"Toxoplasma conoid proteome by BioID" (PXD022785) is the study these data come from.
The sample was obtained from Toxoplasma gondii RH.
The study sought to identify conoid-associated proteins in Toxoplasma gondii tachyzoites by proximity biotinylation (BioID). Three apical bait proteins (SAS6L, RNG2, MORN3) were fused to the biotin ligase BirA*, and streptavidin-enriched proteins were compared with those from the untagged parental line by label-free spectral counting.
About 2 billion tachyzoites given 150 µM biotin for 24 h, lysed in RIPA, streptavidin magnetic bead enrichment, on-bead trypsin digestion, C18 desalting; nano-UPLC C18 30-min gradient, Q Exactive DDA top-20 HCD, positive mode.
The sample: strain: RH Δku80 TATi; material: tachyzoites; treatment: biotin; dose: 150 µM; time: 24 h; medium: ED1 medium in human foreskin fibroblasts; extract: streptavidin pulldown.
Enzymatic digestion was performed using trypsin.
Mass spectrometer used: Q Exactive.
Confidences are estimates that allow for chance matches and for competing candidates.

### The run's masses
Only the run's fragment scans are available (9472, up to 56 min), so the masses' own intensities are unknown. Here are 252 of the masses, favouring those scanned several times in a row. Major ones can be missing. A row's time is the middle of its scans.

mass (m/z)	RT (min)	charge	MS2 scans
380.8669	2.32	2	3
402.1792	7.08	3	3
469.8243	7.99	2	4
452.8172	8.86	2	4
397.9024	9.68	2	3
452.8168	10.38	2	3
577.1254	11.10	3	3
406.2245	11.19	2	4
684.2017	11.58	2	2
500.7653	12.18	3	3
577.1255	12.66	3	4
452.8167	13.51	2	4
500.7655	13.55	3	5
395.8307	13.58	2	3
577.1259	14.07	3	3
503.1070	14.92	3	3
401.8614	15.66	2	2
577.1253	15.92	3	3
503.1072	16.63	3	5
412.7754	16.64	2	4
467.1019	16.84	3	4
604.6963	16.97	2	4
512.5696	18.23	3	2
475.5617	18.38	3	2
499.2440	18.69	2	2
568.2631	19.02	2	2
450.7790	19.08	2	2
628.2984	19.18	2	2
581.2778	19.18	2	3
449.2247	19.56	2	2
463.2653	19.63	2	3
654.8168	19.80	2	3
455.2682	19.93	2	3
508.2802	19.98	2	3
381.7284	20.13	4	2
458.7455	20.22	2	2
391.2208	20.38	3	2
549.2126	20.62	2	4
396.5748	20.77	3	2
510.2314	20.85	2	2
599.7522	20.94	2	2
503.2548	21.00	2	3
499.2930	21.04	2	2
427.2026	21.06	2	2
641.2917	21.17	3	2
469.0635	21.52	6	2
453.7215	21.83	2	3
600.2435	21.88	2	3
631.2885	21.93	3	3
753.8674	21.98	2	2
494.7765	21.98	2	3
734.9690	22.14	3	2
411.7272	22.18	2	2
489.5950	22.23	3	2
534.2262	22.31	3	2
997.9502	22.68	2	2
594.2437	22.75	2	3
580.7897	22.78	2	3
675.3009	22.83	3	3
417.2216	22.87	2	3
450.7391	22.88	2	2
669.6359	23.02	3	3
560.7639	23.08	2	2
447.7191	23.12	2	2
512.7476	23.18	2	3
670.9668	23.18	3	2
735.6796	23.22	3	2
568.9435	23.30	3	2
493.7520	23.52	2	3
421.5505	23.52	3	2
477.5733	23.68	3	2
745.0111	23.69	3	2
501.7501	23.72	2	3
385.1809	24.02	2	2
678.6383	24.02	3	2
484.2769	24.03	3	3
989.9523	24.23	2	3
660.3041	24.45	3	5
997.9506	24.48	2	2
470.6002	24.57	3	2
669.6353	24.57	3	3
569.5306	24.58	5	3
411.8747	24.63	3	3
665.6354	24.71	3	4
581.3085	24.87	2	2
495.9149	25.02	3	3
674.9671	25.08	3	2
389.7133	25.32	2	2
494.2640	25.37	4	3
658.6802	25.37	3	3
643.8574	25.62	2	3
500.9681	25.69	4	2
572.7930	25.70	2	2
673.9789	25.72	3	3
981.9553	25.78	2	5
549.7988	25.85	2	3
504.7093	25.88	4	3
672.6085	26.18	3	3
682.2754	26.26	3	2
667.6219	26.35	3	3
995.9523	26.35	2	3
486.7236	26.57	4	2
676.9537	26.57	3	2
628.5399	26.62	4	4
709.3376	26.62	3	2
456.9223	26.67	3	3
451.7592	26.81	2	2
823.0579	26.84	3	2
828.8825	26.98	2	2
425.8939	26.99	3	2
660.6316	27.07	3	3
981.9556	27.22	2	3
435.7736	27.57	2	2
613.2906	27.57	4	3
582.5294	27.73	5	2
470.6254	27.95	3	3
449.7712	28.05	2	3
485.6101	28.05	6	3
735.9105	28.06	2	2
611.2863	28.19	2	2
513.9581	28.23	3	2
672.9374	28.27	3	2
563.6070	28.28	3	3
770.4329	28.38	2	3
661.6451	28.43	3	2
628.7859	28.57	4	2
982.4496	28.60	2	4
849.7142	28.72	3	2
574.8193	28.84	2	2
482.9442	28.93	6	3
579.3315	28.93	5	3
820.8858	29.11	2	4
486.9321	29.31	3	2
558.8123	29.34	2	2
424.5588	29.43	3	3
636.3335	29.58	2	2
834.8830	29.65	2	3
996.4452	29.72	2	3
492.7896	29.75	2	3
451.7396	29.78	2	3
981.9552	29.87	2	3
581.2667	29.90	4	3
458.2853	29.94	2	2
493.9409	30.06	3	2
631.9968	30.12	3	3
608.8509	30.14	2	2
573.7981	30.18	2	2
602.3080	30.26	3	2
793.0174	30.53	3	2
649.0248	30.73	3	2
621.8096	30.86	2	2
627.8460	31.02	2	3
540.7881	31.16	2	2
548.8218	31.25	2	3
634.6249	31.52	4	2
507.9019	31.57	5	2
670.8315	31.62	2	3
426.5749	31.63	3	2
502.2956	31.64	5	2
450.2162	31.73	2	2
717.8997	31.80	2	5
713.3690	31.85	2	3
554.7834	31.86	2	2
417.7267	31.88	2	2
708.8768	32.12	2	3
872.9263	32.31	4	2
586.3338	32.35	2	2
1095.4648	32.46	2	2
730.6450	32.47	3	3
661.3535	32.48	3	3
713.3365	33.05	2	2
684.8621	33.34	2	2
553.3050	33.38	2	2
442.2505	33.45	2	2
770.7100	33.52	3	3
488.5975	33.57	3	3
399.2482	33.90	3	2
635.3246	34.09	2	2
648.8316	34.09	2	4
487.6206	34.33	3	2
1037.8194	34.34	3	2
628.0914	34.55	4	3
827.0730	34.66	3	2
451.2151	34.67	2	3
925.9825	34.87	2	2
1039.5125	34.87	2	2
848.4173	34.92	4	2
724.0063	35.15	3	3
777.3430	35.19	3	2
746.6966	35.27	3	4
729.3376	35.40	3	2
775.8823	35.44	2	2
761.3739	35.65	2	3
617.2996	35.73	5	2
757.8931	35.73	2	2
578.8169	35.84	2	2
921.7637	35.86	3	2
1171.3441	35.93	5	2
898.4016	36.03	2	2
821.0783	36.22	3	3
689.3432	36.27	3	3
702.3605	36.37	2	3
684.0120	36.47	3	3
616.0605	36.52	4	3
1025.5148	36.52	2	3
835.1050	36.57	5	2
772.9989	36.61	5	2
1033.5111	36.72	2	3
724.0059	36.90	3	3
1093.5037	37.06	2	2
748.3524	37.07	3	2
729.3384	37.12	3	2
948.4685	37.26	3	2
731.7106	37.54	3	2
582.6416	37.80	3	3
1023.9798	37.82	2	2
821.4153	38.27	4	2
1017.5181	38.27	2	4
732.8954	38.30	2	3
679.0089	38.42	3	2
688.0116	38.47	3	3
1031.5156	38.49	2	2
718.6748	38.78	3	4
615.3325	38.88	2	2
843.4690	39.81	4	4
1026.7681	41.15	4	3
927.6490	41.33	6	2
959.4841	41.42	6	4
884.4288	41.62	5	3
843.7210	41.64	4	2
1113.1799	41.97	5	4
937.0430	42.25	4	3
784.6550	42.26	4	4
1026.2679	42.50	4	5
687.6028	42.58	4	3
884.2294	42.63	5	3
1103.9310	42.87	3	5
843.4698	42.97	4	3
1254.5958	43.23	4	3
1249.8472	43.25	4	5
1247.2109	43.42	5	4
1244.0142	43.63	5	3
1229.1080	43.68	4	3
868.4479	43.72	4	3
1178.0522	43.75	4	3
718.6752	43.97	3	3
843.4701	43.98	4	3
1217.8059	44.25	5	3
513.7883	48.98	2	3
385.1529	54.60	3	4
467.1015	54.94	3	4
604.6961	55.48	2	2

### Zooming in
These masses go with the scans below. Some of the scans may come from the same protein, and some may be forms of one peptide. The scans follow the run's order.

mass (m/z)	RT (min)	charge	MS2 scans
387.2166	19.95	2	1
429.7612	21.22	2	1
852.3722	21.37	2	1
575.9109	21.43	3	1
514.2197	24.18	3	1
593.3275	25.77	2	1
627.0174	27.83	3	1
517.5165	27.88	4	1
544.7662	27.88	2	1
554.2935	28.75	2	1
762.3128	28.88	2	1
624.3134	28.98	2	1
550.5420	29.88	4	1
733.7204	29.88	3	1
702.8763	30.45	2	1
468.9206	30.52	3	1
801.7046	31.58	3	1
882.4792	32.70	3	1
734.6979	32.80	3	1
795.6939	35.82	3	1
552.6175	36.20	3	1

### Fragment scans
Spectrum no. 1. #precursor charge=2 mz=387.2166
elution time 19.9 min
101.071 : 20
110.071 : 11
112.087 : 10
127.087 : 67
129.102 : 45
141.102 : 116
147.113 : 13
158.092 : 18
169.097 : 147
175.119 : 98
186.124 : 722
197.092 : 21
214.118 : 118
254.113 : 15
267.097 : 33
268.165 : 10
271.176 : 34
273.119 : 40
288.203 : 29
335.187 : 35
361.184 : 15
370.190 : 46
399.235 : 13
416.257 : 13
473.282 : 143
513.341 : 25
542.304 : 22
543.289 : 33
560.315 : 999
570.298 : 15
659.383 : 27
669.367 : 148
Top candidate: NVSGQLR (confidence 0.99)
Ion assignments: 101.07 = imm. Q | 112.09 = imm. R-NH3 | 158.09 = y1-NH3 | 175.12 = y1 | 186.12 = a2 | 197.09 = b2-NH3 | 214.12 = b2 | 271.18 = y2-NH3 | 273.12 = int(SGQ) | 288.20 = y2 | 399.24 = y3-NH3 | 416.26 = y3 | 473.28 = y4 | 542.30 = y5-H2O | 543.29 = y5-NH3 | 560.32 = y5 | 659.38 = y6

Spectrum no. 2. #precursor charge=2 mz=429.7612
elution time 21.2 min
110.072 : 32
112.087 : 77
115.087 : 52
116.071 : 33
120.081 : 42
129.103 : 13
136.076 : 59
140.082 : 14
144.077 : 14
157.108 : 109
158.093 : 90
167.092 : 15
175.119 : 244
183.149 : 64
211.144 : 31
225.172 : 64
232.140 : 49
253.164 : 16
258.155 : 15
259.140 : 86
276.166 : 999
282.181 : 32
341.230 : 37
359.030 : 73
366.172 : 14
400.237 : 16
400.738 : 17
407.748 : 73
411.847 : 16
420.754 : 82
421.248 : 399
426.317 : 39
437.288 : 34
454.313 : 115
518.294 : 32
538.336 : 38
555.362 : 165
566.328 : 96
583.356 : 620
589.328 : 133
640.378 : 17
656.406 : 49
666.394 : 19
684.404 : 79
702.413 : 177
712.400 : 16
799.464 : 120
Top candidate: RLALETR (confidence 0.99)
Ion assignments: 112.09 = imm. R-NH3 | 157.11 = y1-H2O | 158.09 = y1-NH3 | 175.12 = y1 | 253.16 = b2-NH3 | 258.16 = y2-H2O | 259.14 = y2-NH3 | 276.17 = y2 | 341.23 = b3 | 420.75 = precursor-H2O^2 | 421.25 = precursor-NH3^2 | 426.32 = a4 | 437.29 = b4-NH3 | 454.31 = b4 | 518.29 = y4 | 555.36 = a5 | 566.33 = b5-NH3 | 583.36 = b5 | 589.33 = y5 | 656.41 = a6 | 666.39 = b6-H2O | 684.40 = b6 | 702.41 = y6

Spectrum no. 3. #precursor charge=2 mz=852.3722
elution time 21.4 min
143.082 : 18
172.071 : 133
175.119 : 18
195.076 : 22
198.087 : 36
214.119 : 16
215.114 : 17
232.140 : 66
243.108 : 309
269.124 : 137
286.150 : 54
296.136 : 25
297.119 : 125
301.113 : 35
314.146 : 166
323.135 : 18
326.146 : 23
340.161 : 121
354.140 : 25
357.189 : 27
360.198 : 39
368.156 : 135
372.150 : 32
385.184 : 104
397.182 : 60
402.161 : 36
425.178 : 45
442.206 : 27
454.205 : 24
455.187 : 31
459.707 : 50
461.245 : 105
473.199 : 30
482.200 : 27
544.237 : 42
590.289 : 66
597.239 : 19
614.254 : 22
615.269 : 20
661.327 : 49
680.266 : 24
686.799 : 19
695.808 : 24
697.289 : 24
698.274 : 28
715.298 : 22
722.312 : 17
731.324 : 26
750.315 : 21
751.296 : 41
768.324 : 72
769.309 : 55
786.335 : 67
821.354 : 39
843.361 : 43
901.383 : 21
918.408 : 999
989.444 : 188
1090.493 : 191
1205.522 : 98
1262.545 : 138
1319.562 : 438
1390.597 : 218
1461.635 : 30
Top candidate: GNAAAGGDTAPC(cam)AETQGR (confidence 0.98)
Ion assignments: 143.08 = int(AA) | 172.07 = b2 | 175.12 = y1 | 214.12 = int(AAA) | 215.11 = a3 | 232.14 = y2 | 243.11 = b3 | 286.15 = a4 | 296.14 = b4-H2O | 297.12 = b4-NH3 | 301.11 = int(AGGD) | 314.15 = b4 | 357.19 = a5 | 360.20 = y3 | 368.16 = b5-NH3 | 385.18 = b5 | 425.18 = b6-NH3 | 442.21 = b6 | 461.25 = y4 | 482.20 = b7-NH3 | 590.29 = y5 | 614.25 = b8 | 661.33 = y6 | 686.80 = y14-H2O^2 | 695.81 = y14^2 | 697.29 = b9-H2O | 698.27 = b9-NH3 | 715.30 = b9 | 722.31 = y15-H2O^2 | 731.32 = y15^2 | 768.32 = b10-H2O | 769.31 = b10-NH3 | 786.34 = b10 | 821.35 = y7 | 843.36 = precursor-H2O^2 | 901.38 = y8-NH3 | 918.41 = y8 | 989.44 = y9 | 1090.49 = y10 | 1205.52 = y11 | 1262.55 = y12 | 1319.56 = y13 | 1390.60 = y14 | 1461.64 = y15

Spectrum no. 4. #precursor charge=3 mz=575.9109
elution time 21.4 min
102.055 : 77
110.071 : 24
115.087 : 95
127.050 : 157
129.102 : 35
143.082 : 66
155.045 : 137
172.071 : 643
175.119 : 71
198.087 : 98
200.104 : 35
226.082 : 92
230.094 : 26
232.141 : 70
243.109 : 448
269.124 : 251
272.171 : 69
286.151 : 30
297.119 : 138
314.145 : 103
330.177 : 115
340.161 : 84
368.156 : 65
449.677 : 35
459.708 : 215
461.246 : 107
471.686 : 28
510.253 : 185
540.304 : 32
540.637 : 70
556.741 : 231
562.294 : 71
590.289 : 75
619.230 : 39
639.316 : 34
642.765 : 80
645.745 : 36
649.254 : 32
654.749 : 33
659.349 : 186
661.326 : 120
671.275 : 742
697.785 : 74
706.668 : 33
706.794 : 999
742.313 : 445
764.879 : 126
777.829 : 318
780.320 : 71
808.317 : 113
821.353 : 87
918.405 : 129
Relative to scan 3, this peptide measures about 21.98 Da heavier. The peaks in common include scan 3's b4, y1, y2, y4, y5, y6, y7 and y8. Shifted by that mass, divided by the ion's charge: that scan's b10 to 808.32, y14^2 to 706.79, y15^2 to 742.31.
Top candidate: GNAAAGGDTAPC(cam)AETQGR and a sodium ion in place of a proton (+21.982 Da), position not fixed by the fragments (confidence 0.90)
Ion assignments: 102.06 = imm. E | 115.09 = int(AA-CO) | 143.08 = int(AA) | 155.05 = b2-NH3 | 172.07 = b2 | 175.12 = y1 | 200.10 = int(AAG) | 226.08 = b3-NH3 | 232.14 = y2 | 243.11 = b3 | 286.15 = a4 | 297.12 = b4-NH3 | 314.15 = b4 | 368.16 = b5-NH3 | 459.71 = y8^2 | 461.25 = y4 | 590.29 = y5 | 642.77 = y12^2 | 661.33 = y6 | 671.28 = y13^2 | 697.79 = y14-H2O^2 | 706.79 = y14^2 | 742.31 = y15^2 | 777.83 = y16^2 | 780.32 = a10 | 808.32 = b10 | 821.35 = y7 | 918.41 = y8

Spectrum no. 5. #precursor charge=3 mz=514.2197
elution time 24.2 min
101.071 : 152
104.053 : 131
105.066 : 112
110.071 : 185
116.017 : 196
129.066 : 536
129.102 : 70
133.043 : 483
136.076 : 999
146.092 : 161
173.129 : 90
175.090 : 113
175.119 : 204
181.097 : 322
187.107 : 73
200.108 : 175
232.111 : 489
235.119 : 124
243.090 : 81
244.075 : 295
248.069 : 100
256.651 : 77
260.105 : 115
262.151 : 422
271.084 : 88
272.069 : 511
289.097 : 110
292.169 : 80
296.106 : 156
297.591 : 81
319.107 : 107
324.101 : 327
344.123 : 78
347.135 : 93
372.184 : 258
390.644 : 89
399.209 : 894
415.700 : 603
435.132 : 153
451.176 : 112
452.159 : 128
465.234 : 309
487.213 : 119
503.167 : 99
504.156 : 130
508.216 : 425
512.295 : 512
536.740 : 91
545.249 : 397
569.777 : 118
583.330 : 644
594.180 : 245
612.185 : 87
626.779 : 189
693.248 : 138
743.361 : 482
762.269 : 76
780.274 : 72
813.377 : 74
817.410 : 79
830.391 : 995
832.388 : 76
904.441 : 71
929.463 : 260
Top candidate: QC(cam)YC(cam)VSC(cam)AIHSR (confidence 0.99)
Ion assignments: 101.07 = a1 | 110.07 = imm. H | 133.04 = imm. C(cam) | 136.08 = imm. Y | 175.12 = y1 | 187.11 = int(VS) | 200.11 = y3^2 | 232.11 = int(C(cam)V-CO) | 248.07 = int(SC(cam)) | 256.65 = y4^2 | 260.11 = int(C(cam)V) | 262.15 = y2 | 271.08 = b2-H2O | 272.07 = b2-NH3 | 289.10 = b2 | 292.17 = y5^2 | 296.11 = int(C(cam)Y-CO) | 319.11 = int(SC(cam)A) | 324.10 = int(C(cam)Y) | 347.14 = int(C(cam)VS) | 372.18 = y6^2 | 399.21 = y3 | 415.70 = y7^2 | 435.13 = b3-NH3 | 452.16 = b3 | 465.23 = y8^2 | 508.22 = precursor-H2O^3 | 512.30 = y4 | 536.74 = y9-NH3^2 | 545.25 = y9^2 | 583.33 = y5 | 594.18 = b4-H2O | 612.19 = b4 | 626.78 = y10^2 | 693.25 = b5-H2O | 743.36 = y6 | 780.27 = b6-H2O | 830.39 = y7 | 929.46 = y8

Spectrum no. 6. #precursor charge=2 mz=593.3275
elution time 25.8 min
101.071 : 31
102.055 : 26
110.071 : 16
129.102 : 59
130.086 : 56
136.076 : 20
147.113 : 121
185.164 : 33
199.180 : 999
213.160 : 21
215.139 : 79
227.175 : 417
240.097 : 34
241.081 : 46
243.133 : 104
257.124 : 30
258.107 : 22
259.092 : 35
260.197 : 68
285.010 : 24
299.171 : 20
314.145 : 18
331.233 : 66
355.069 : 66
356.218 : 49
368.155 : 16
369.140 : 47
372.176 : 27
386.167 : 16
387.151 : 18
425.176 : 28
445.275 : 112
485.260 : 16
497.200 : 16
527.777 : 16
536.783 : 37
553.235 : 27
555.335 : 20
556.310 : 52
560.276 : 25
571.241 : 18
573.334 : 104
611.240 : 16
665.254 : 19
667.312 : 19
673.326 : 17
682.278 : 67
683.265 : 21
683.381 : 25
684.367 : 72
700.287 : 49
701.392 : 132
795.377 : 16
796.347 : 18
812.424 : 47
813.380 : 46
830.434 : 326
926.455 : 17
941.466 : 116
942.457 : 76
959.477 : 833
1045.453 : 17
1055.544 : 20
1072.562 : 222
Top candidate: ILEEQQNALK (confidence 0.99)
Ion assignments: 101.07 = imm. Q | 102.06 = imm. E | 129.10 = y1-H2O | 130.09 = y1-NH3 | 147.11 = y1 | 199.18 = a2 | 215.14 = int(LE-CO) | 227.18 = b2 | 240.10 = int(EQ-H2O) | 241.08 = int(EE-H2O) | 243.13 = int(LE) | 257.12 = int(QQ) | 258.11 = int(EQ) | 259.09 = int(EE) | 260.20 = y2 | 299.17 = int(NAL) | 314.15 = int(QNA) | 331.23 = y3 | 356.22 = b3 | 368.16 = int(EQQ-H2O) | 369.14 = int(EEQ-H2O) | 372.18 = int(LEE) | 386.17 = int(EQQ) | 387.15 = int(EEQ) | 445.28 = y4 | 485.26 = b4 | 527.78 = y9-H2O^2 | 536.78 = y9^2 | 556.31 = y5-NH3 | 573.33 = y5 | 684.37 = y6-NH3 | 701.39 = y6 | 812.42 = y7-H2O | 830.43 = y7 | 926.46 = b8 | 941.47 = y8-H2O | 942.46 = y8-NH3 | 959.48 = y8 | 1055.54 = y9-NH3 | 1072.56 = y9

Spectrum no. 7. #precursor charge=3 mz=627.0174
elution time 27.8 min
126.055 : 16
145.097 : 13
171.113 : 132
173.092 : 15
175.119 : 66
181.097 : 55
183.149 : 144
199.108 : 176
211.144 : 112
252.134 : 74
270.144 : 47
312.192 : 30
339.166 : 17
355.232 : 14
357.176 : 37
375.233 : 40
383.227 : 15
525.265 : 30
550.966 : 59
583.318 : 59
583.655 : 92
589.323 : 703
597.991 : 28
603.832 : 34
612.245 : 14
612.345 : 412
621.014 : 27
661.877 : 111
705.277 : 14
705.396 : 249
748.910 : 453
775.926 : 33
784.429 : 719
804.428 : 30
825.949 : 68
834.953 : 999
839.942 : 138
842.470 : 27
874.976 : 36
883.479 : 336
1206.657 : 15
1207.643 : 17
Top candidate: IPTASSVPQRPLQESLR (confidence 0.99)
Ion assignments: 145.10 = int(TA-CO) | 171.11 = int(PT-CO) | 173.09 = int(TA) | 175.12 = y1 | 181.10 = int(PT-H2O) | 183.15 = a2 | 199.11 = int(PT) | 211.14 = b2 | 252.13 = int(PTA-H2O) | 270.14 = int(PTA) | 312.19 = b3 | 355.23 = a4 | 357.18 = int(PTAS) | 375.23 = y3 | 383.23 = b4 | 589.32 = y16^3 | 603.83 = y10-NH3^2 | 612.35 = y10^2 | 621.01 = precursor-H2O^3 | 661.88 = y11^2 | 705.40 = y12^2 | 748.91 = y13^2 | 784.43 = y14^2 | 825.95 = y15-H2O^2 | 834.95 = y15^2 | 842.47 = y7 | 883.48 = y16^2 | 1206.66 = y10-NH3

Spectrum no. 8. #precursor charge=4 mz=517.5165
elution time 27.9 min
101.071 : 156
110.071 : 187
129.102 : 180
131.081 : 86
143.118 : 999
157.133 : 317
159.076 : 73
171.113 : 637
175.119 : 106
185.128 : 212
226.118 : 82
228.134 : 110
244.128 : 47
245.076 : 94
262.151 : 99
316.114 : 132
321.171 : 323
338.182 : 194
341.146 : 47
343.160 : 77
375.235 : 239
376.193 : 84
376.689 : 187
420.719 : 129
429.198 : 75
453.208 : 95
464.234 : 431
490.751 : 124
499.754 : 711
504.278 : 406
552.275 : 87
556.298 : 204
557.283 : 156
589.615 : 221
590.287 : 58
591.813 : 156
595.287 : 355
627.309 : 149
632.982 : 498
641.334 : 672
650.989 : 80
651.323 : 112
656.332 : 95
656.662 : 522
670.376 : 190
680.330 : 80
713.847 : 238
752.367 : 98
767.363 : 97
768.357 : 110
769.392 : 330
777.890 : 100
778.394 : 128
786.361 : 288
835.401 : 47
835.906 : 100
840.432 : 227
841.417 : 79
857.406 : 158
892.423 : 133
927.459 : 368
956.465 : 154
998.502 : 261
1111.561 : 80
Top candidate: VALNDKDEALASAQHELSR (confidence 0.99)
Ion assignments: 101.07 = imm. Q | 110.07 = imm. H | 131.08 = int(AS-CO) | 143.12 = a2 | 157.13 = int(AL-CO) | 159.08 = int(AS) | 171.11 = b2 | 175.12 = y1 | 185.13 = int(AL) | 228.13 = int(LN) | 244.13 = y4-NH3^2 | 245.08 = int(DE) | 262.15 = y2 | 316.11 = int(DEA) | 321.17 = y5^2 | 343.16 = int(LND) | 375.24 = y3 | 376.19 = y6-H2O^2 | 376.69 = y6-NH3^2 | 420.72 = y7^2 | 429.20 = int(DEAL) | 464.23 = y8^2 | 490.75 = y9-H2O^2 | 499.75 = y9^2 | 504.28 = y4 | 556.30 = y10^2 | 591.81 = y11^2 | 595.29 = y16^3 | 632.98 = y17^3 | 641.33 = y5 | 656.33 = y12^2 | 656.66 = y18^3 | 713.85 = y13^2 | 752.37 = y6-NH3 | 769.39 = y6 | 777.89 = y14^2 | 778.39 = y14^2 iso1 | 835.40 = y15^2 | 840.43 = y7 | 892.42 = y16^2 | 927.46 = y8 | 956.47 = b9 | 998.50 = y9

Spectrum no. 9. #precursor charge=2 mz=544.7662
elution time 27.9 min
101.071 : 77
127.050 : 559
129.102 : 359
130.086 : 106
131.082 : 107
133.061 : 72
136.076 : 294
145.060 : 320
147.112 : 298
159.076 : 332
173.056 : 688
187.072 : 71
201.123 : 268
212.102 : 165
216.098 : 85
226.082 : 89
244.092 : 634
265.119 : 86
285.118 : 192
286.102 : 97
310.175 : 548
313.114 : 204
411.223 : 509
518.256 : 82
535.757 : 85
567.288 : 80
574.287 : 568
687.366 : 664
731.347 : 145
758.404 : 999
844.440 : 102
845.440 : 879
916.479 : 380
Top candidate: GDASALYTYK (confidence 0.99)
Ion assignments: 129.10 = y1-H2O | 130.09 = y1-NH3 | 131.08 = int(AS-CO) | 136.08 = imm. Y | 145.06 = a2 | 147.11 = y1 | 159.08 = int(AS) | 173.06 = b2 | 187.07 = int(DA) | 216.10 = a3 | 226.08 = b3-H2O | 244.09 = b3 | 265.12 = int(YT) | 310.18 = y2 | 313.11 = b4-H2O | 411.22 = y3 | 535.76 = precursor-H2O^2 | 574.29 = y4 | 687.37 = y5 | 758.40 = y6 | 845.44 = y7 | 916.48 = y8

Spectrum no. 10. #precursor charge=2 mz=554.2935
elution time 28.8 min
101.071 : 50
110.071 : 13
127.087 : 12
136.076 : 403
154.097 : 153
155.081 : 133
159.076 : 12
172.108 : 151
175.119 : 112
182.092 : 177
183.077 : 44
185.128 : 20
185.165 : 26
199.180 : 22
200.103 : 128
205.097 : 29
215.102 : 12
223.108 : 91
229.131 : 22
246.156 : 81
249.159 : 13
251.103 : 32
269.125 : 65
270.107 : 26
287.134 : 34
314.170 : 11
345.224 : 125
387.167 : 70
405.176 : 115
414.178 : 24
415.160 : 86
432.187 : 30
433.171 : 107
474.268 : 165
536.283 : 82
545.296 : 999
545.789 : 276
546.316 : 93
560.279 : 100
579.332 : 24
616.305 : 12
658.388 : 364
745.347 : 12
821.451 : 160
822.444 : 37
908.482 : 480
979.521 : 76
Top candidate: QASYLAEVAR (confidence 0.99)
Ion assignments: 101.07 = a1 | 136.08 = imm. Y | 159.08 = int(AS) | 172.11 = a2 | 175.12 = y1 | 182.09 = b2-H2O | 183.08 = b2-NH3 | 185.13 = int(LA) | 200.10 = b2 | 223.11 = int(SY-CO) | 229.13 = y2-NH3 | 246.16 = y2 | 251.10 = int(SY) | 269.13 = b3-H2O | 270.11 = b3-NH3 | 287.13 = b3 | 314.17 = int(LAE) | 345.22 = y3 | 432.19 = b4-H2O | 433.17 = b4-NH3 | 474.27 = y4 | 616.31 = b6-H2O | 658.39 = y6 | 745.35 = b7-H2O | 821.45 = y7 | 908.48 = y8 | 979.52 = y9

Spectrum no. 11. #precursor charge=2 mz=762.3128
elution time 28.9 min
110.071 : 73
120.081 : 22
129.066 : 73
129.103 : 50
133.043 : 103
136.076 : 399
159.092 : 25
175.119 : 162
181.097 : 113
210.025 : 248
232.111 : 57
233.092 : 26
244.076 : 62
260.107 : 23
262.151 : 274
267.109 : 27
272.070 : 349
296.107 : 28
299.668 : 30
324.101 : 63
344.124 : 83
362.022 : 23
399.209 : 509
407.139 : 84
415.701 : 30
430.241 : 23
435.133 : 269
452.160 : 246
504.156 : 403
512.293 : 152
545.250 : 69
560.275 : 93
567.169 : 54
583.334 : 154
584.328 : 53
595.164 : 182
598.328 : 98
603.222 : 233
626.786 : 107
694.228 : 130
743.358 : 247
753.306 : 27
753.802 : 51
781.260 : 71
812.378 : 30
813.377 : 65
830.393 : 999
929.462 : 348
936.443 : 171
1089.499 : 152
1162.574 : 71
Relative to scan 5, this peptide measures about 17.03 Da lighter. Recurring here: scan 5's y4, y5, y6, y7, y7^2, y8, y9^2 and y10^2. Shifted by that mass: that scan's b2 to 272.07, b3 to 435.13, b4 to 595.16.
Top candidate: (pyro)-QC(cam)YC(cam)VSC(cam)AIHSR (confidence 0.99)
Ion assignments: 110.07 = imm. H | 133.04 = imm. C(cam) | 136.08 = imm. Y | 175.12 = y1 | 232.11 = int(C(cam)V-CO) | 244.08 = a2 | 260.11 = int(C(cam)V) | 262.15 = y2 | 272.07 = b2 | 296.11 = int(C(cam)Y-CO) | 324.10 = int(C(cam)Y) | 399.21 = y3 | 407.14 = a3 | 415.70 = y7^2 | 435.13 = b3 | 512.29 = y4 | 545.25 = y9^2 | 567.17 = a4 | 583.33 = y5 | 595.16 = b4 | 626.79 = y10^2 | 694.23 = b5 | 743.36 = y6 | 753.31 = precursor-H2O^2 | 753.80 = precursor-NH3^2 | 781.26 = b6 | 812.38 = y7-H2O | 830.39 = y7 | 929.46 = y8 | 1089.50 = y9

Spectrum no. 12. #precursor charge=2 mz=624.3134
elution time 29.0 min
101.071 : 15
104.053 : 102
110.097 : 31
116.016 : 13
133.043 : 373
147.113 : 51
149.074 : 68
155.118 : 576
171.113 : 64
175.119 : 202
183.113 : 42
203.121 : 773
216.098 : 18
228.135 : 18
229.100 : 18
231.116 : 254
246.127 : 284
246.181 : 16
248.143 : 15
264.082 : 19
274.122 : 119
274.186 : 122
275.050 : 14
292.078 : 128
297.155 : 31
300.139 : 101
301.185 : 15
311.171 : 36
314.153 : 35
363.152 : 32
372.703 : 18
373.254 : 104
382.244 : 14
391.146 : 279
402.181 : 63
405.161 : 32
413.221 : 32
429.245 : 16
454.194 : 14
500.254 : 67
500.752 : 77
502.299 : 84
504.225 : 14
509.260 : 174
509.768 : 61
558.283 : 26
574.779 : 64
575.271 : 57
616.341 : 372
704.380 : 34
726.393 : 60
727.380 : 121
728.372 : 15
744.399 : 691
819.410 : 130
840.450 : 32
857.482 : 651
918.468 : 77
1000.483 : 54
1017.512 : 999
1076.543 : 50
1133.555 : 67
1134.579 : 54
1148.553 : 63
Top candidate: VMC(cam)LQNEVVR (confidence 0.99)
Ion assignments: 101.07 = imm. Q | 104.05 = imm. M | 133.04 = imm. C(cam) | 175.12 = y1 | 203.12 = a2 | 231.12 = b2 | 246.13 = int(C(cam)L-CO) | 264.08 = int(MC(cam)-CO) | 274.12 = int(C(cam)L) | 274.19 = y2 | 292.08 = int(MC(cam)) | 363.15 = a3 | 372.70 = y6^2 | 373.25 = y3 | 391.15 = b3 | 402.18 = int(C(cam)LQ) | 405.16 = int(MC(cam)L) | 429.25 = y7^2 | 500.25 = y8-H2O^2 | 500.75 = y8-NH3^2 | 502.30 = y4 | 504.23 = b4 | 509.26 = y8^2 | 574.78 = y9^2 | 616.34 = y5 | 726.39 = y6-H2O | 744.40 = y6 | 840.45 = y7-NH3 | 857.48 = y7 | 1000.48 = y8-NH3 | 1017.51 = y8 | 1148.55 = y9

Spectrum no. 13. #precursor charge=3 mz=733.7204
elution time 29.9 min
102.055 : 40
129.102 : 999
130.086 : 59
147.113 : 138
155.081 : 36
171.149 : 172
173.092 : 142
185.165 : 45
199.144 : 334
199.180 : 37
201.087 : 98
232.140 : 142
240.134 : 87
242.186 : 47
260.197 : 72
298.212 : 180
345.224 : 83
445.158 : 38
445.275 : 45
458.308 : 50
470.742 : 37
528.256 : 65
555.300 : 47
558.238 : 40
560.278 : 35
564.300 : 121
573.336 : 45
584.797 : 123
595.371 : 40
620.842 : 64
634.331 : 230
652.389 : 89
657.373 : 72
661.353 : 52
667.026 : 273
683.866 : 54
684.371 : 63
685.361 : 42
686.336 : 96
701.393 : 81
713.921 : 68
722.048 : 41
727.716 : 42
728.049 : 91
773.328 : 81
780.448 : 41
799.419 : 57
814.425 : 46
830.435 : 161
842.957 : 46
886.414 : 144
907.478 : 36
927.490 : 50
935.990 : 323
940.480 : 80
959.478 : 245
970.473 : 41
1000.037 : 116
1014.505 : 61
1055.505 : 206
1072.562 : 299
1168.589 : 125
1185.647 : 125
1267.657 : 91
Against scan 6, the neutral mass is about 1013.50 Da heavier. Shared peaks include scan 6's y1, y2, y4, y5, y6, y7, y8 and y9.
Top candidate: AEKGEEEIKILEEQQNALK (confidence 0.99)
Ion assignments: 102.06 = imm. E | 129.10 = y1-H2O | 130.09 = y1-NH3 | 147.11 = y1 | 173.09 = a2 | 201.09 = b2 | 242.19 = y2-H2O | 260.20 = y2 | 445.16 = int(GEEE) | 445.28 = y4 | 555.30 = b10-H2O^2 | 564.30 = b10^2 | 573.34 = y5 | 620.84 = b11^2 | 657.37 = y11^2 | 667.03 = y17^3 | 684.37 = y6-NH3 | 685.36 = b12^2 | 701.39 = y6 | 713.92 = y12^2 | 727.72 = precursor-H2O^3 | 728.05 = precursor-NH3^3 | 773.33 = b7 | 830.44 = y7 | 842.96 = y14^2 | 886.41 = b8 | 907.48 = y15^2 | 935.99 = y16^2 | 959.48 = y8 | 1000.04 = y17^2 | 1014.51 = b9 | 1072.56 = y9 | 1185.65 = y10

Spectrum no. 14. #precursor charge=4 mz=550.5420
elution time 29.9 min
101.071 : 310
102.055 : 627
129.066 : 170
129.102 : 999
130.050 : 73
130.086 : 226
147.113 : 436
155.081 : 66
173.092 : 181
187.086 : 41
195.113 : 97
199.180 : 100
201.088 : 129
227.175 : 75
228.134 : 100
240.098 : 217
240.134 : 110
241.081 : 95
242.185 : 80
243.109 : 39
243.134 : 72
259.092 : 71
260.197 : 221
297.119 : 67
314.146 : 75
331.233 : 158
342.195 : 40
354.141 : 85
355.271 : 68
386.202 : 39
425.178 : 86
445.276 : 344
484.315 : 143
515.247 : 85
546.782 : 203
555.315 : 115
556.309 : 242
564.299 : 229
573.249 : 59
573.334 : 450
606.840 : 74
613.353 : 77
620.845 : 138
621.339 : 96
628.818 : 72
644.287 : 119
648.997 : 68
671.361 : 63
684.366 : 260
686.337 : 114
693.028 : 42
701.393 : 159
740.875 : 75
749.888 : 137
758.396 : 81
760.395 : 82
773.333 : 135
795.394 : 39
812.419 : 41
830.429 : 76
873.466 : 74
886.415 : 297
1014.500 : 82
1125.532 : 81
Same neutral mass as scan 13, at another charge and at about the same time. Shared peaks include that scan's b10^2, b11^2, y1, y2, y4, y5, y6 and y7.
Top candidate: AEKGEEEIKILEEQQNALK (confidence 0.99)
Ion assignments: 101.07 = imm. Q | 102.06 = imm. E | 129.10 = y1-H2O | 130.09 = y1-NH3 | 147.11 = y1 | 173.09 = a2 | 199.18 = int(IL-CO) | 201.09 = b2 | 227.18 = int(IL) | 241.08 = int(EE-H2O) | 242.19 = y2-H2O | 243.11 = int(QN) | 243.13 = int(EI) | 259.09 = int(EE) | 260.20 = y2 | 314.15 = int(QNA) | 331.23 = y3 | 355.27 = int(IKI) | 386.20 = b4 | 445.28 = y4 | 484.32 = int(EIKI) | 515.25 = b5 | 556.31 = y5-NH3 | 564.30 = b10^2 | 573.33 = y5 | 620.85 = b11^2 | 644.29 = b6 | 684.37 = y6-NH3 | 701.39 = y6 | 740.88 = b13-H2O^2 | 749.89 = b13^2 | 773.33 = b7 | 812.42 = y7-H2O | 830.43 = y7 | 886.42 = b8 | 1014.50 = b9

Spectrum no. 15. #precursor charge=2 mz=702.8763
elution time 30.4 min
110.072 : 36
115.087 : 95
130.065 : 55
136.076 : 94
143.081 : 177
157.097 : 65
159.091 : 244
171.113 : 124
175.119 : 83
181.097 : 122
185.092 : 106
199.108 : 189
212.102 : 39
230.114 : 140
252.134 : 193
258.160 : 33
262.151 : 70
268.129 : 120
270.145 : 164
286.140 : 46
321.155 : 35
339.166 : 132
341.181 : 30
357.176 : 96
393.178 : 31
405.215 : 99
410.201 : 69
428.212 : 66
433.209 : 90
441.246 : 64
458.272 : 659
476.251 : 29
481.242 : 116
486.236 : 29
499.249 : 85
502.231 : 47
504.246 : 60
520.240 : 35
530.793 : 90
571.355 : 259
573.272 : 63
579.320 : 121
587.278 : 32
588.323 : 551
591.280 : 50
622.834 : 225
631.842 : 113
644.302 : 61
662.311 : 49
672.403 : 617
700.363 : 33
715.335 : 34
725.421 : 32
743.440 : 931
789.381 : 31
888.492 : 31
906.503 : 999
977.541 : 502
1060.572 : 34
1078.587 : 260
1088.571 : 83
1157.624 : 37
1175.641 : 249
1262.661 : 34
Top candidate: AASPTAYATLPVSR (confidence 0.99)
Ion assignments: 115.09 = a2 | 136.08 = imm. Y | 143.08 = b2 | 157.10 = int(SP-CO) | 171.11 = int(PT-CO) | 175.12 = y1 | 181.10 = int(PT-H2O) | 185.09 = int(SP) | 199.11 = int(PT) | 212.10 = b3-H2O | 230.11 = b3 | 252.13 = int(PTA-H2O) | 262.15 = y2 | 268.13 = int(SPT-H2O) | 270.15 = int(PTA) | 286.14 = int(SPT) | 357.18 = int(ASPT) | 410.20 = b5-H2O | 428.21 = b5 | 433.21 = int(PTAY) | 441.25 = y4-NH3 | 458.27 = y4 | 481.24 = b6-H2O | 499.25 = b6 | 504.25 = int(PTAYA) | 530.79 = y10-H2O^2 | 571.36 = y5 | 579.32 = y11-H2O^2 | 588.32 = y11^2 | 622.83 = y12-H2O^2 | 631.84 = y12^2 | 644.30 = b7-H2O | 662.31 = b7 | 672.40 = y6 | 715.34 = b8-H2O | 743.44 = y7 | 888.49 = y8-H2O | 906.50 = y8 | 977.54 = y9 | 1060.57 = y10-H2O | 1078.59 = y10 | 1157.62 = y11-H2O | 1175.64 = y11 | 1262.66 = y12

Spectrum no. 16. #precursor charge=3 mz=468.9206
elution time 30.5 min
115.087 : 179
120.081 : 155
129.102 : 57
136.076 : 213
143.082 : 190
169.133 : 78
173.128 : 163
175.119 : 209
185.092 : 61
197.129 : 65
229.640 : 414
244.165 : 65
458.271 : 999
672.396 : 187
Same neutral mass as scan 15, at another charge and at about the same time. Shared peaks include that scan's b2, y1 and y4.
Top candidate: AASPTAYATLPVSR (confidence 0.90)
Ion assignments: 115.09 = a2 | 136.08 = imm. Y | 143.08 = b2 | 169.13 = int(PV-CO) | 175.12 = y1 | 185.09 = int(SP) | 197.13 = int(PV) | 229.64 = y4^2 | 458.27 = y4

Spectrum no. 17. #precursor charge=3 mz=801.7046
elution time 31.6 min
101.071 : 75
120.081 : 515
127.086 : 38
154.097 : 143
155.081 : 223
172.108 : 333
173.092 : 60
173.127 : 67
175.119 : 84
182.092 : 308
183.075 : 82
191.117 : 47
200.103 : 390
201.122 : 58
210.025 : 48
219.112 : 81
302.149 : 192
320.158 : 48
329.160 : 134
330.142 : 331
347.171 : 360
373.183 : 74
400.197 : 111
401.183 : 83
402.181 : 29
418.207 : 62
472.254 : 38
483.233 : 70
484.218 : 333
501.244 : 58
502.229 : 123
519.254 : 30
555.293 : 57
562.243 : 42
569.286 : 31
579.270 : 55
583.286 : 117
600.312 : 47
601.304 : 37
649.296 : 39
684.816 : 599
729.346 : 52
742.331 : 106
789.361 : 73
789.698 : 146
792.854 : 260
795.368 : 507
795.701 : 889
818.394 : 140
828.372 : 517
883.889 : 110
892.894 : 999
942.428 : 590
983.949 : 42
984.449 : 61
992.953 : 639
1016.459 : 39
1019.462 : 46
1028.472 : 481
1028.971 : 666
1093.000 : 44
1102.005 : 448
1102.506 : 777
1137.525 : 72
Top candidate: QAFATVEATDAC(cam)YRPAAPC(cam)FR isolated at M+1 (confidence 0.99)
Ion assignments: 101.07 = a1 | 120.08 = imm. F | 155.08 = int(AT-H2O) | 172.11 = a2 | 173.09 = int(AT) | 173.13 = int(TV-CO) | 175.12 = y1 | 182.09 = b2-H2O | 183.08 = b2-NH3 | 191.12 = int(AF-CO) | 200.10 = b2 | 201.12 = int(TV) | 219.11 = int(AF) | 302.15 = int(FAT-H2O) | 320.16 = int(FAT) | 329.16 = b3-H2O | 330.14 = b3-NH3 | 347.17 = b3 | 400.20 = b4-H2O | 401.18 = b4-NH3 | 418.21 = b4 | 501.24 = b5-H2O | 502.23 = b5-NH3 | 519.25 = b5 | 562.24 = y4-NH3 | 569.29 = y9^2 | 579.27 = y4 | 600.31 = b6-H2O | 649.30 = y10^2 | 684.82 = y11^2 | 742.33 = y12^2 | 792.85 = b14^2 | 795.37 = precursor-H2O^3 | 795.70 = precursor-NH3^3 | 828.37 = y14^2 | 883.89 = y15-H2O^2 | 892.89 = y15^2 | 942.43 = y16^2 | 983.95 = y17-H2O^2 | 984.45 = y17-H2O^2 iso1 | 992.95 = y17^2 | 1016.46 = b10-H2O | 1019.46 = y18-H2O^2 | 1028.47 = y18^2 | 1028.97 = y18^2 iso1 | 1093.00 = y19-H2O^2 | 1102.01 = y19^2 | 1102.51 = y19^2 iso1 | 1137.53 = y20^2

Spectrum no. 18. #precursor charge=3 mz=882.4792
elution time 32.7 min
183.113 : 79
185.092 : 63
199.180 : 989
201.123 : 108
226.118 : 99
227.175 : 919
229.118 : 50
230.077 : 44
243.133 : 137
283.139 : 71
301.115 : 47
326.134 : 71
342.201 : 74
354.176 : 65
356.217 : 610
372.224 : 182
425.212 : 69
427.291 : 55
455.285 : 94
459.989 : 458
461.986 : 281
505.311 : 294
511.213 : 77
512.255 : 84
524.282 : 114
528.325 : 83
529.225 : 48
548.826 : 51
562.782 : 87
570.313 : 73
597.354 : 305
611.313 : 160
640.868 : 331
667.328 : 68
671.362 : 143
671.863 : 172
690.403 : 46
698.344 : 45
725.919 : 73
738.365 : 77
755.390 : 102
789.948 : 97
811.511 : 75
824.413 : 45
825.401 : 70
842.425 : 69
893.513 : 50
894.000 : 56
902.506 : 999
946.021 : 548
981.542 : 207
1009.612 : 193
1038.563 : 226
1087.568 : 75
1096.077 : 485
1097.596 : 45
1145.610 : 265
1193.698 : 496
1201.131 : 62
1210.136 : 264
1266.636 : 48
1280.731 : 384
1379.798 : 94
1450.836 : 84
Top candidate: LLEVDNASPQGAAVSPSPTGILRPAGK (confidence 0.99)
Ion assignments: 185.09 = int(SP) | 199.18 = a2 | 201.12 = int(EV-CO) | 226.12 = int(PQ) | 227.18 = b2 | 229.12 = int(EV) | 230.08 = int(DN) | 243.13 = int(LE) | 283.14 = int(PQG) | 301.12 = int(DNA) | 342.20 = int(LEV) | 354.18 = int(PQGA) | 356.22 = b3 | 372.22 = y4 | 425.21 = int(PQGAA) | 427.29 = a4 | 455.29 = b4 | 505.31 = y10^2 | 524.28 = int(PQGAAV) | 528.33 = y5 | 548.83 = y11^2 | 570.31 = b5 | 597.35 = y12^2 | 640.87 = y13^2 | 667.33 = b6-NH3 | 690.40 = y14^2 | 725.92 = y15^2 | 738.37 = b7-NH3 | 755.39 = b7 | 789.95 = y17^2 | 811.51 = y8 | 824.41 = b8-H2O | 825.40 = b8-NH3 | 842.43 = b8 | 894.00 = y19-NH3^2 | 902.51 = y19^2 | 946.02 = y20^2 | 981.54 = y21^2 | 1009.61 = y10 | 1038.56 = y22^2 | 1087.57 = y23-NH3^2 | 1096.08 = y23^2 | 1145.61 = y24^2 | 1193.70 = y12 | 1201.13 = y25-H2O^2 | 1210.14 = y25^2 | 1266.64 = b13 | 1280.73 = y13 | 1379.80 = y14 | 1450.84 = y15

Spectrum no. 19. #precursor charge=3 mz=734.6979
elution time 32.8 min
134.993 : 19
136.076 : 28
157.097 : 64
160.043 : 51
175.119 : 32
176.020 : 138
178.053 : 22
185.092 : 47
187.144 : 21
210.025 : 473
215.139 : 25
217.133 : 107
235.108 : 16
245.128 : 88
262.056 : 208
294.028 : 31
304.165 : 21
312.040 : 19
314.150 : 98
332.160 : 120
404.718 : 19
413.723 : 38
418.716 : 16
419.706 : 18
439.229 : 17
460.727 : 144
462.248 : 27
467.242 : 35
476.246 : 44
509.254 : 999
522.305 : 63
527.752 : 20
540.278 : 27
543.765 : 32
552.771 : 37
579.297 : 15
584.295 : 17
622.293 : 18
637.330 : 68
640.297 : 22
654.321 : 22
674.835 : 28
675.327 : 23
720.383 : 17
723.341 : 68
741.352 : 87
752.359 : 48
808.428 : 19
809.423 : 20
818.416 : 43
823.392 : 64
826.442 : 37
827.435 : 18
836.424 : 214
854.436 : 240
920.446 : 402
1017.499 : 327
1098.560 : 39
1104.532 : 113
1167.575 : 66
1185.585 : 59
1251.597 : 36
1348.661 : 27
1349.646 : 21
Top candidate: TLSHTNSLPFSPPADDAIYR (confidence 0.99)
Ion assignments: 136.08 = imm. Y | 157.10 = int(SP-CO) | 175.12 = y1 | 185.09 = int(SP) | 187.14 = a2 | 215.14 = b2 | 217.13 = int(PF-CO) | 235.11 = int(FS) | 245.13 = int(PF) | 314.15 = int(PFS-H2O) | 332.16 = int(PFS) | 418.72 = b8-H2O^2 | 439.23 = b4 | 460.73 = y8^2 | 467.24 = b9-H2O^2 | 476.25 = b9^2 | 509.25 = y9^2 | 522.31 = y4 | 540.28 = b5 | 543.77 = y10-H2O^2 | 552.77 = y10^2 | 584.30 = b11-H2O^2 | 637.33 = y5 | 654.32 = b6 | 674.84 = y12^2 | 723.34 = b7-H2O | 741.35 = b7 | 752.36 = y6 | 823.39 = y7 | 826.44 = a8 | 836.42 = b8-H2O | 854.44 = b8 | 920.45 = y8 | 1017.50 = y9 | 1098.56 = b10 | 1104.53 = y10 | 1167.58 = b11-H2O | 1185.59 = b11 | 1251.60 = y11 | 1348.66 = y12

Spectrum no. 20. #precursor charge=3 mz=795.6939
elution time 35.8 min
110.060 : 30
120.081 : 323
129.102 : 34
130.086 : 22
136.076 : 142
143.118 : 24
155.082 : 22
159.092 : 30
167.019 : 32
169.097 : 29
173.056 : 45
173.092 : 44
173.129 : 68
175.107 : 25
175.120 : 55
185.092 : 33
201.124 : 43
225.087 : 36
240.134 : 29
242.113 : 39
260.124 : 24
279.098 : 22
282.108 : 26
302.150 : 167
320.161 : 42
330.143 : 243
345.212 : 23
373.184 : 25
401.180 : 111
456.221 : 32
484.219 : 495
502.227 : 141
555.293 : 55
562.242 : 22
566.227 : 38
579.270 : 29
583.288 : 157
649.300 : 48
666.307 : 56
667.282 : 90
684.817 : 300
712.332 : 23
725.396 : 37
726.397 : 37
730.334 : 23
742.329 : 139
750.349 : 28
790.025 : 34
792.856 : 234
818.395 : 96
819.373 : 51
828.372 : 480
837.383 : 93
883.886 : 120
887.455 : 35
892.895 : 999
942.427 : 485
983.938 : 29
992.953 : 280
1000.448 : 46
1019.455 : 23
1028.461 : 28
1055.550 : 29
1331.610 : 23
Top candidate: (pyro)-QAFATVEATDAC(cam)YRPAAPC(cam)FR (confidence 0.99)
Ion assignments: 120.08 = imm. F | 136.08 = imm. Y | 155.08 = a2 | 169.10 = int(PA) | 173.09 = int(AT) | 173.13 = int(TV-CO) | 175.12 = y1 | 201.12 = int(TV) | 240.13 = int(PAA) | 302.15 = a3 | 320.16 = int(FAT) | 330.14 = b3 | 373.18 = a4 | 401.18 = b4 | 484.22 = b5-H2O | 502.23 = b5 | 562.24 = y4-NH3 | 579.27 = y4 | 583.29 = b6-H2O | 649.30 = y10^2 | 684.82 = y11^2 | 712.33 = b7-H2O | 730.33 = b7 | 742.33 = y12^2 | 790.03 = precursor-NH3^3 | 792.86 = y13^2 | 818.40 = y7 | 819.37 = y14-H2O^2 | 828.37 = y14^2 | 883.89 = y15-H2O^2 | 892.90 = y15^2 | 942.43 = y16^2 | 983.94 = y17-H2O^2 | 992.95 = y17^2 | 1019.46 = y18-H2O^2 | 1028.46 = y18^2

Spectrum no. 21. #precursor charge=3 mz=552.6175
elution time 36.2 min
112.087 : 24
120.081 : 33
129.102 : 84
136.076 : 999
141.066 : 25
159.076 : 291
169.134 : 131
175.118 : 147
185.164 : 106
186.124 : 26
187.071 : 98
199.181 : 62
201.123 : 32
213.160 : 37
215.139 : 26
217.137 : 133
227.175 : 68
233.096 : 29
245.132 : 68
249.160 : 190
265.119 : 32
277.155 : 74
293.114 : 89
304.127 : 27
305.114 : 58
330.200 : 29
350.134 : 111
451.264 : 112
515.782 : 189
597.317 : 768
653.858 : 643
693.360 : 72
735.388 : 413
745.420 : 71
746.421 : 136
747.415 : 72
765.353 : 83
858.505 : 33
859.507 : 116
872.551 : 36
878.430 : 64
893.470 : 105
Top candidate: DAYLYELESQLRR (confidence 0.99)
Ion assignments: 112.09 = imm. R-NH3 | 136.08 = imm. Y | 159.08 = a2 | 175.12 = y1 | 187.07 = b2 | 249.16 = int(YL-CO) | 265.12 = int(YE-CO) | 277.16 = int(YL) | 293.11 = int(YE) | 330.20 = y5^2 | 350.13 = b3 | 451.26 = y7^2 | 515.78 = y8^2 | 597.32 = y9^2 | 653.86 = y10^2 | 735.39 = y11^2

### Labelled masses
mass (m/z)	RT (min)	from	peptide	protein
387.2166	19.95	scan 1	NVSGQLR	Uncharacterized protein (A0A7J6K3X5)
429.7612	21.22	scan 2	RLALETR	Uncharacterized protein (A0A7J6K3X5)
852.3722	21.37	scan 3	GNAAAGGDTAPC(cam)AETQGR	Uncharacterized protein (A0A7J6K3X5)
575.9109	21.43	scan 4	GNAAAGGDTAPC(cam)AETQGR and a sodium ion in place of a proton (+21.982 Da), position not fixed by the fragments	Uncharacterized protein (A0A7J6K3X5)
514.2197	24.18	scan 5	QC(cam)YC(cam)VSC(cam)AIHSR	40S ribosomal protein S26 (B9PP49)
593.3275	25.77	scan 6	ILEEQQNALK	Uncharacterized protein (A0A7J6K3X5)
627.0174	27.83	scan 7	IPTASSVPQRPLQESLR	Uncharacterized protein (A0A7J6K3X5)
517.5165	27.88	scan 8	VALNDKDEALASAQHELSR	Uncharacterized protein (A0A7J6K3X5)
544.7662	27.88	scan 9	GDASALYTYK	Uncharacterized protein (A0A7J6K3X5)
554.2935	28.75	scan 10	QASYLAEVAR	Uncharacterized protein (A0A7J6K3X5)
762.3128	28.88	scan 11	(pyro)-QC(cam)YC(cam)VSC(cam)AIHSR	40S ribosomal protein S26 (B9PP49)
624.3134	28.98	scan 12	VMC(cam)LQNEVVR	Uncharacterized protein (A0A7J6K3X5)
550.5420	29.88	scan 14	AEKGEEEIKILEEQQNALK	Uncharacterized protein (A0A7J6K3X5)
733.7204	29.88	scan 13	AEKGEEEIKILEEQQNALK	Uncharacterized protein (A0A7J6K3X5)
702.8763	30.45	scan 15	AASPTAYATLPVSR	Uncharacterized protein (A0A7J6K3X5)
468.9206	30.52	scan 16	AASPTAYATLPVSR	Uncharacterized protein (A0A7J6K3X5)
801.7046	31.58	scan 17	QAFATVEATDAC(cam)YRPAAPC(cam)FR isolated at M+1	Uncharacterized protein (A0A7J6K3X5)
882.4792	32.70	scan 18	LLEVDNASPQGAAVSPSPTGILRPAGK	Uncharacterized protein (A0A7J6K3X5)
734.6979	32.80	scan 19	TLSHTNSLPFSPPADDAIYR	Uncharacterized protein (A0A7J6K3X5)
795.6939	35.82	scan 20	(pyro)-QAFATVEATDAC(cam)YRPAAPC(cam)FR	Uncharacterized protein (A0A7J6K3X5)
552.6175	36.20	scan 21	DAYLYELESQLRR	Uncharacterized protein (A0A7J6K3X5)

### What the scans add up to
- Scans 1, 2, 3, 4, 6, 7, 8, 9, 10, 12, 13, 14, 15, 16, 17, 18, 19, 20 and 21: 15 peptides of Uncharacterized protein (TGRH88_074740, A0A7J6K3X5). These scans cover residues 617-635, 645-654, 691-703, 709-718, 721-727, 735-753, 763-783, 790-863, 899-930 and 938-944 of its 949 residues.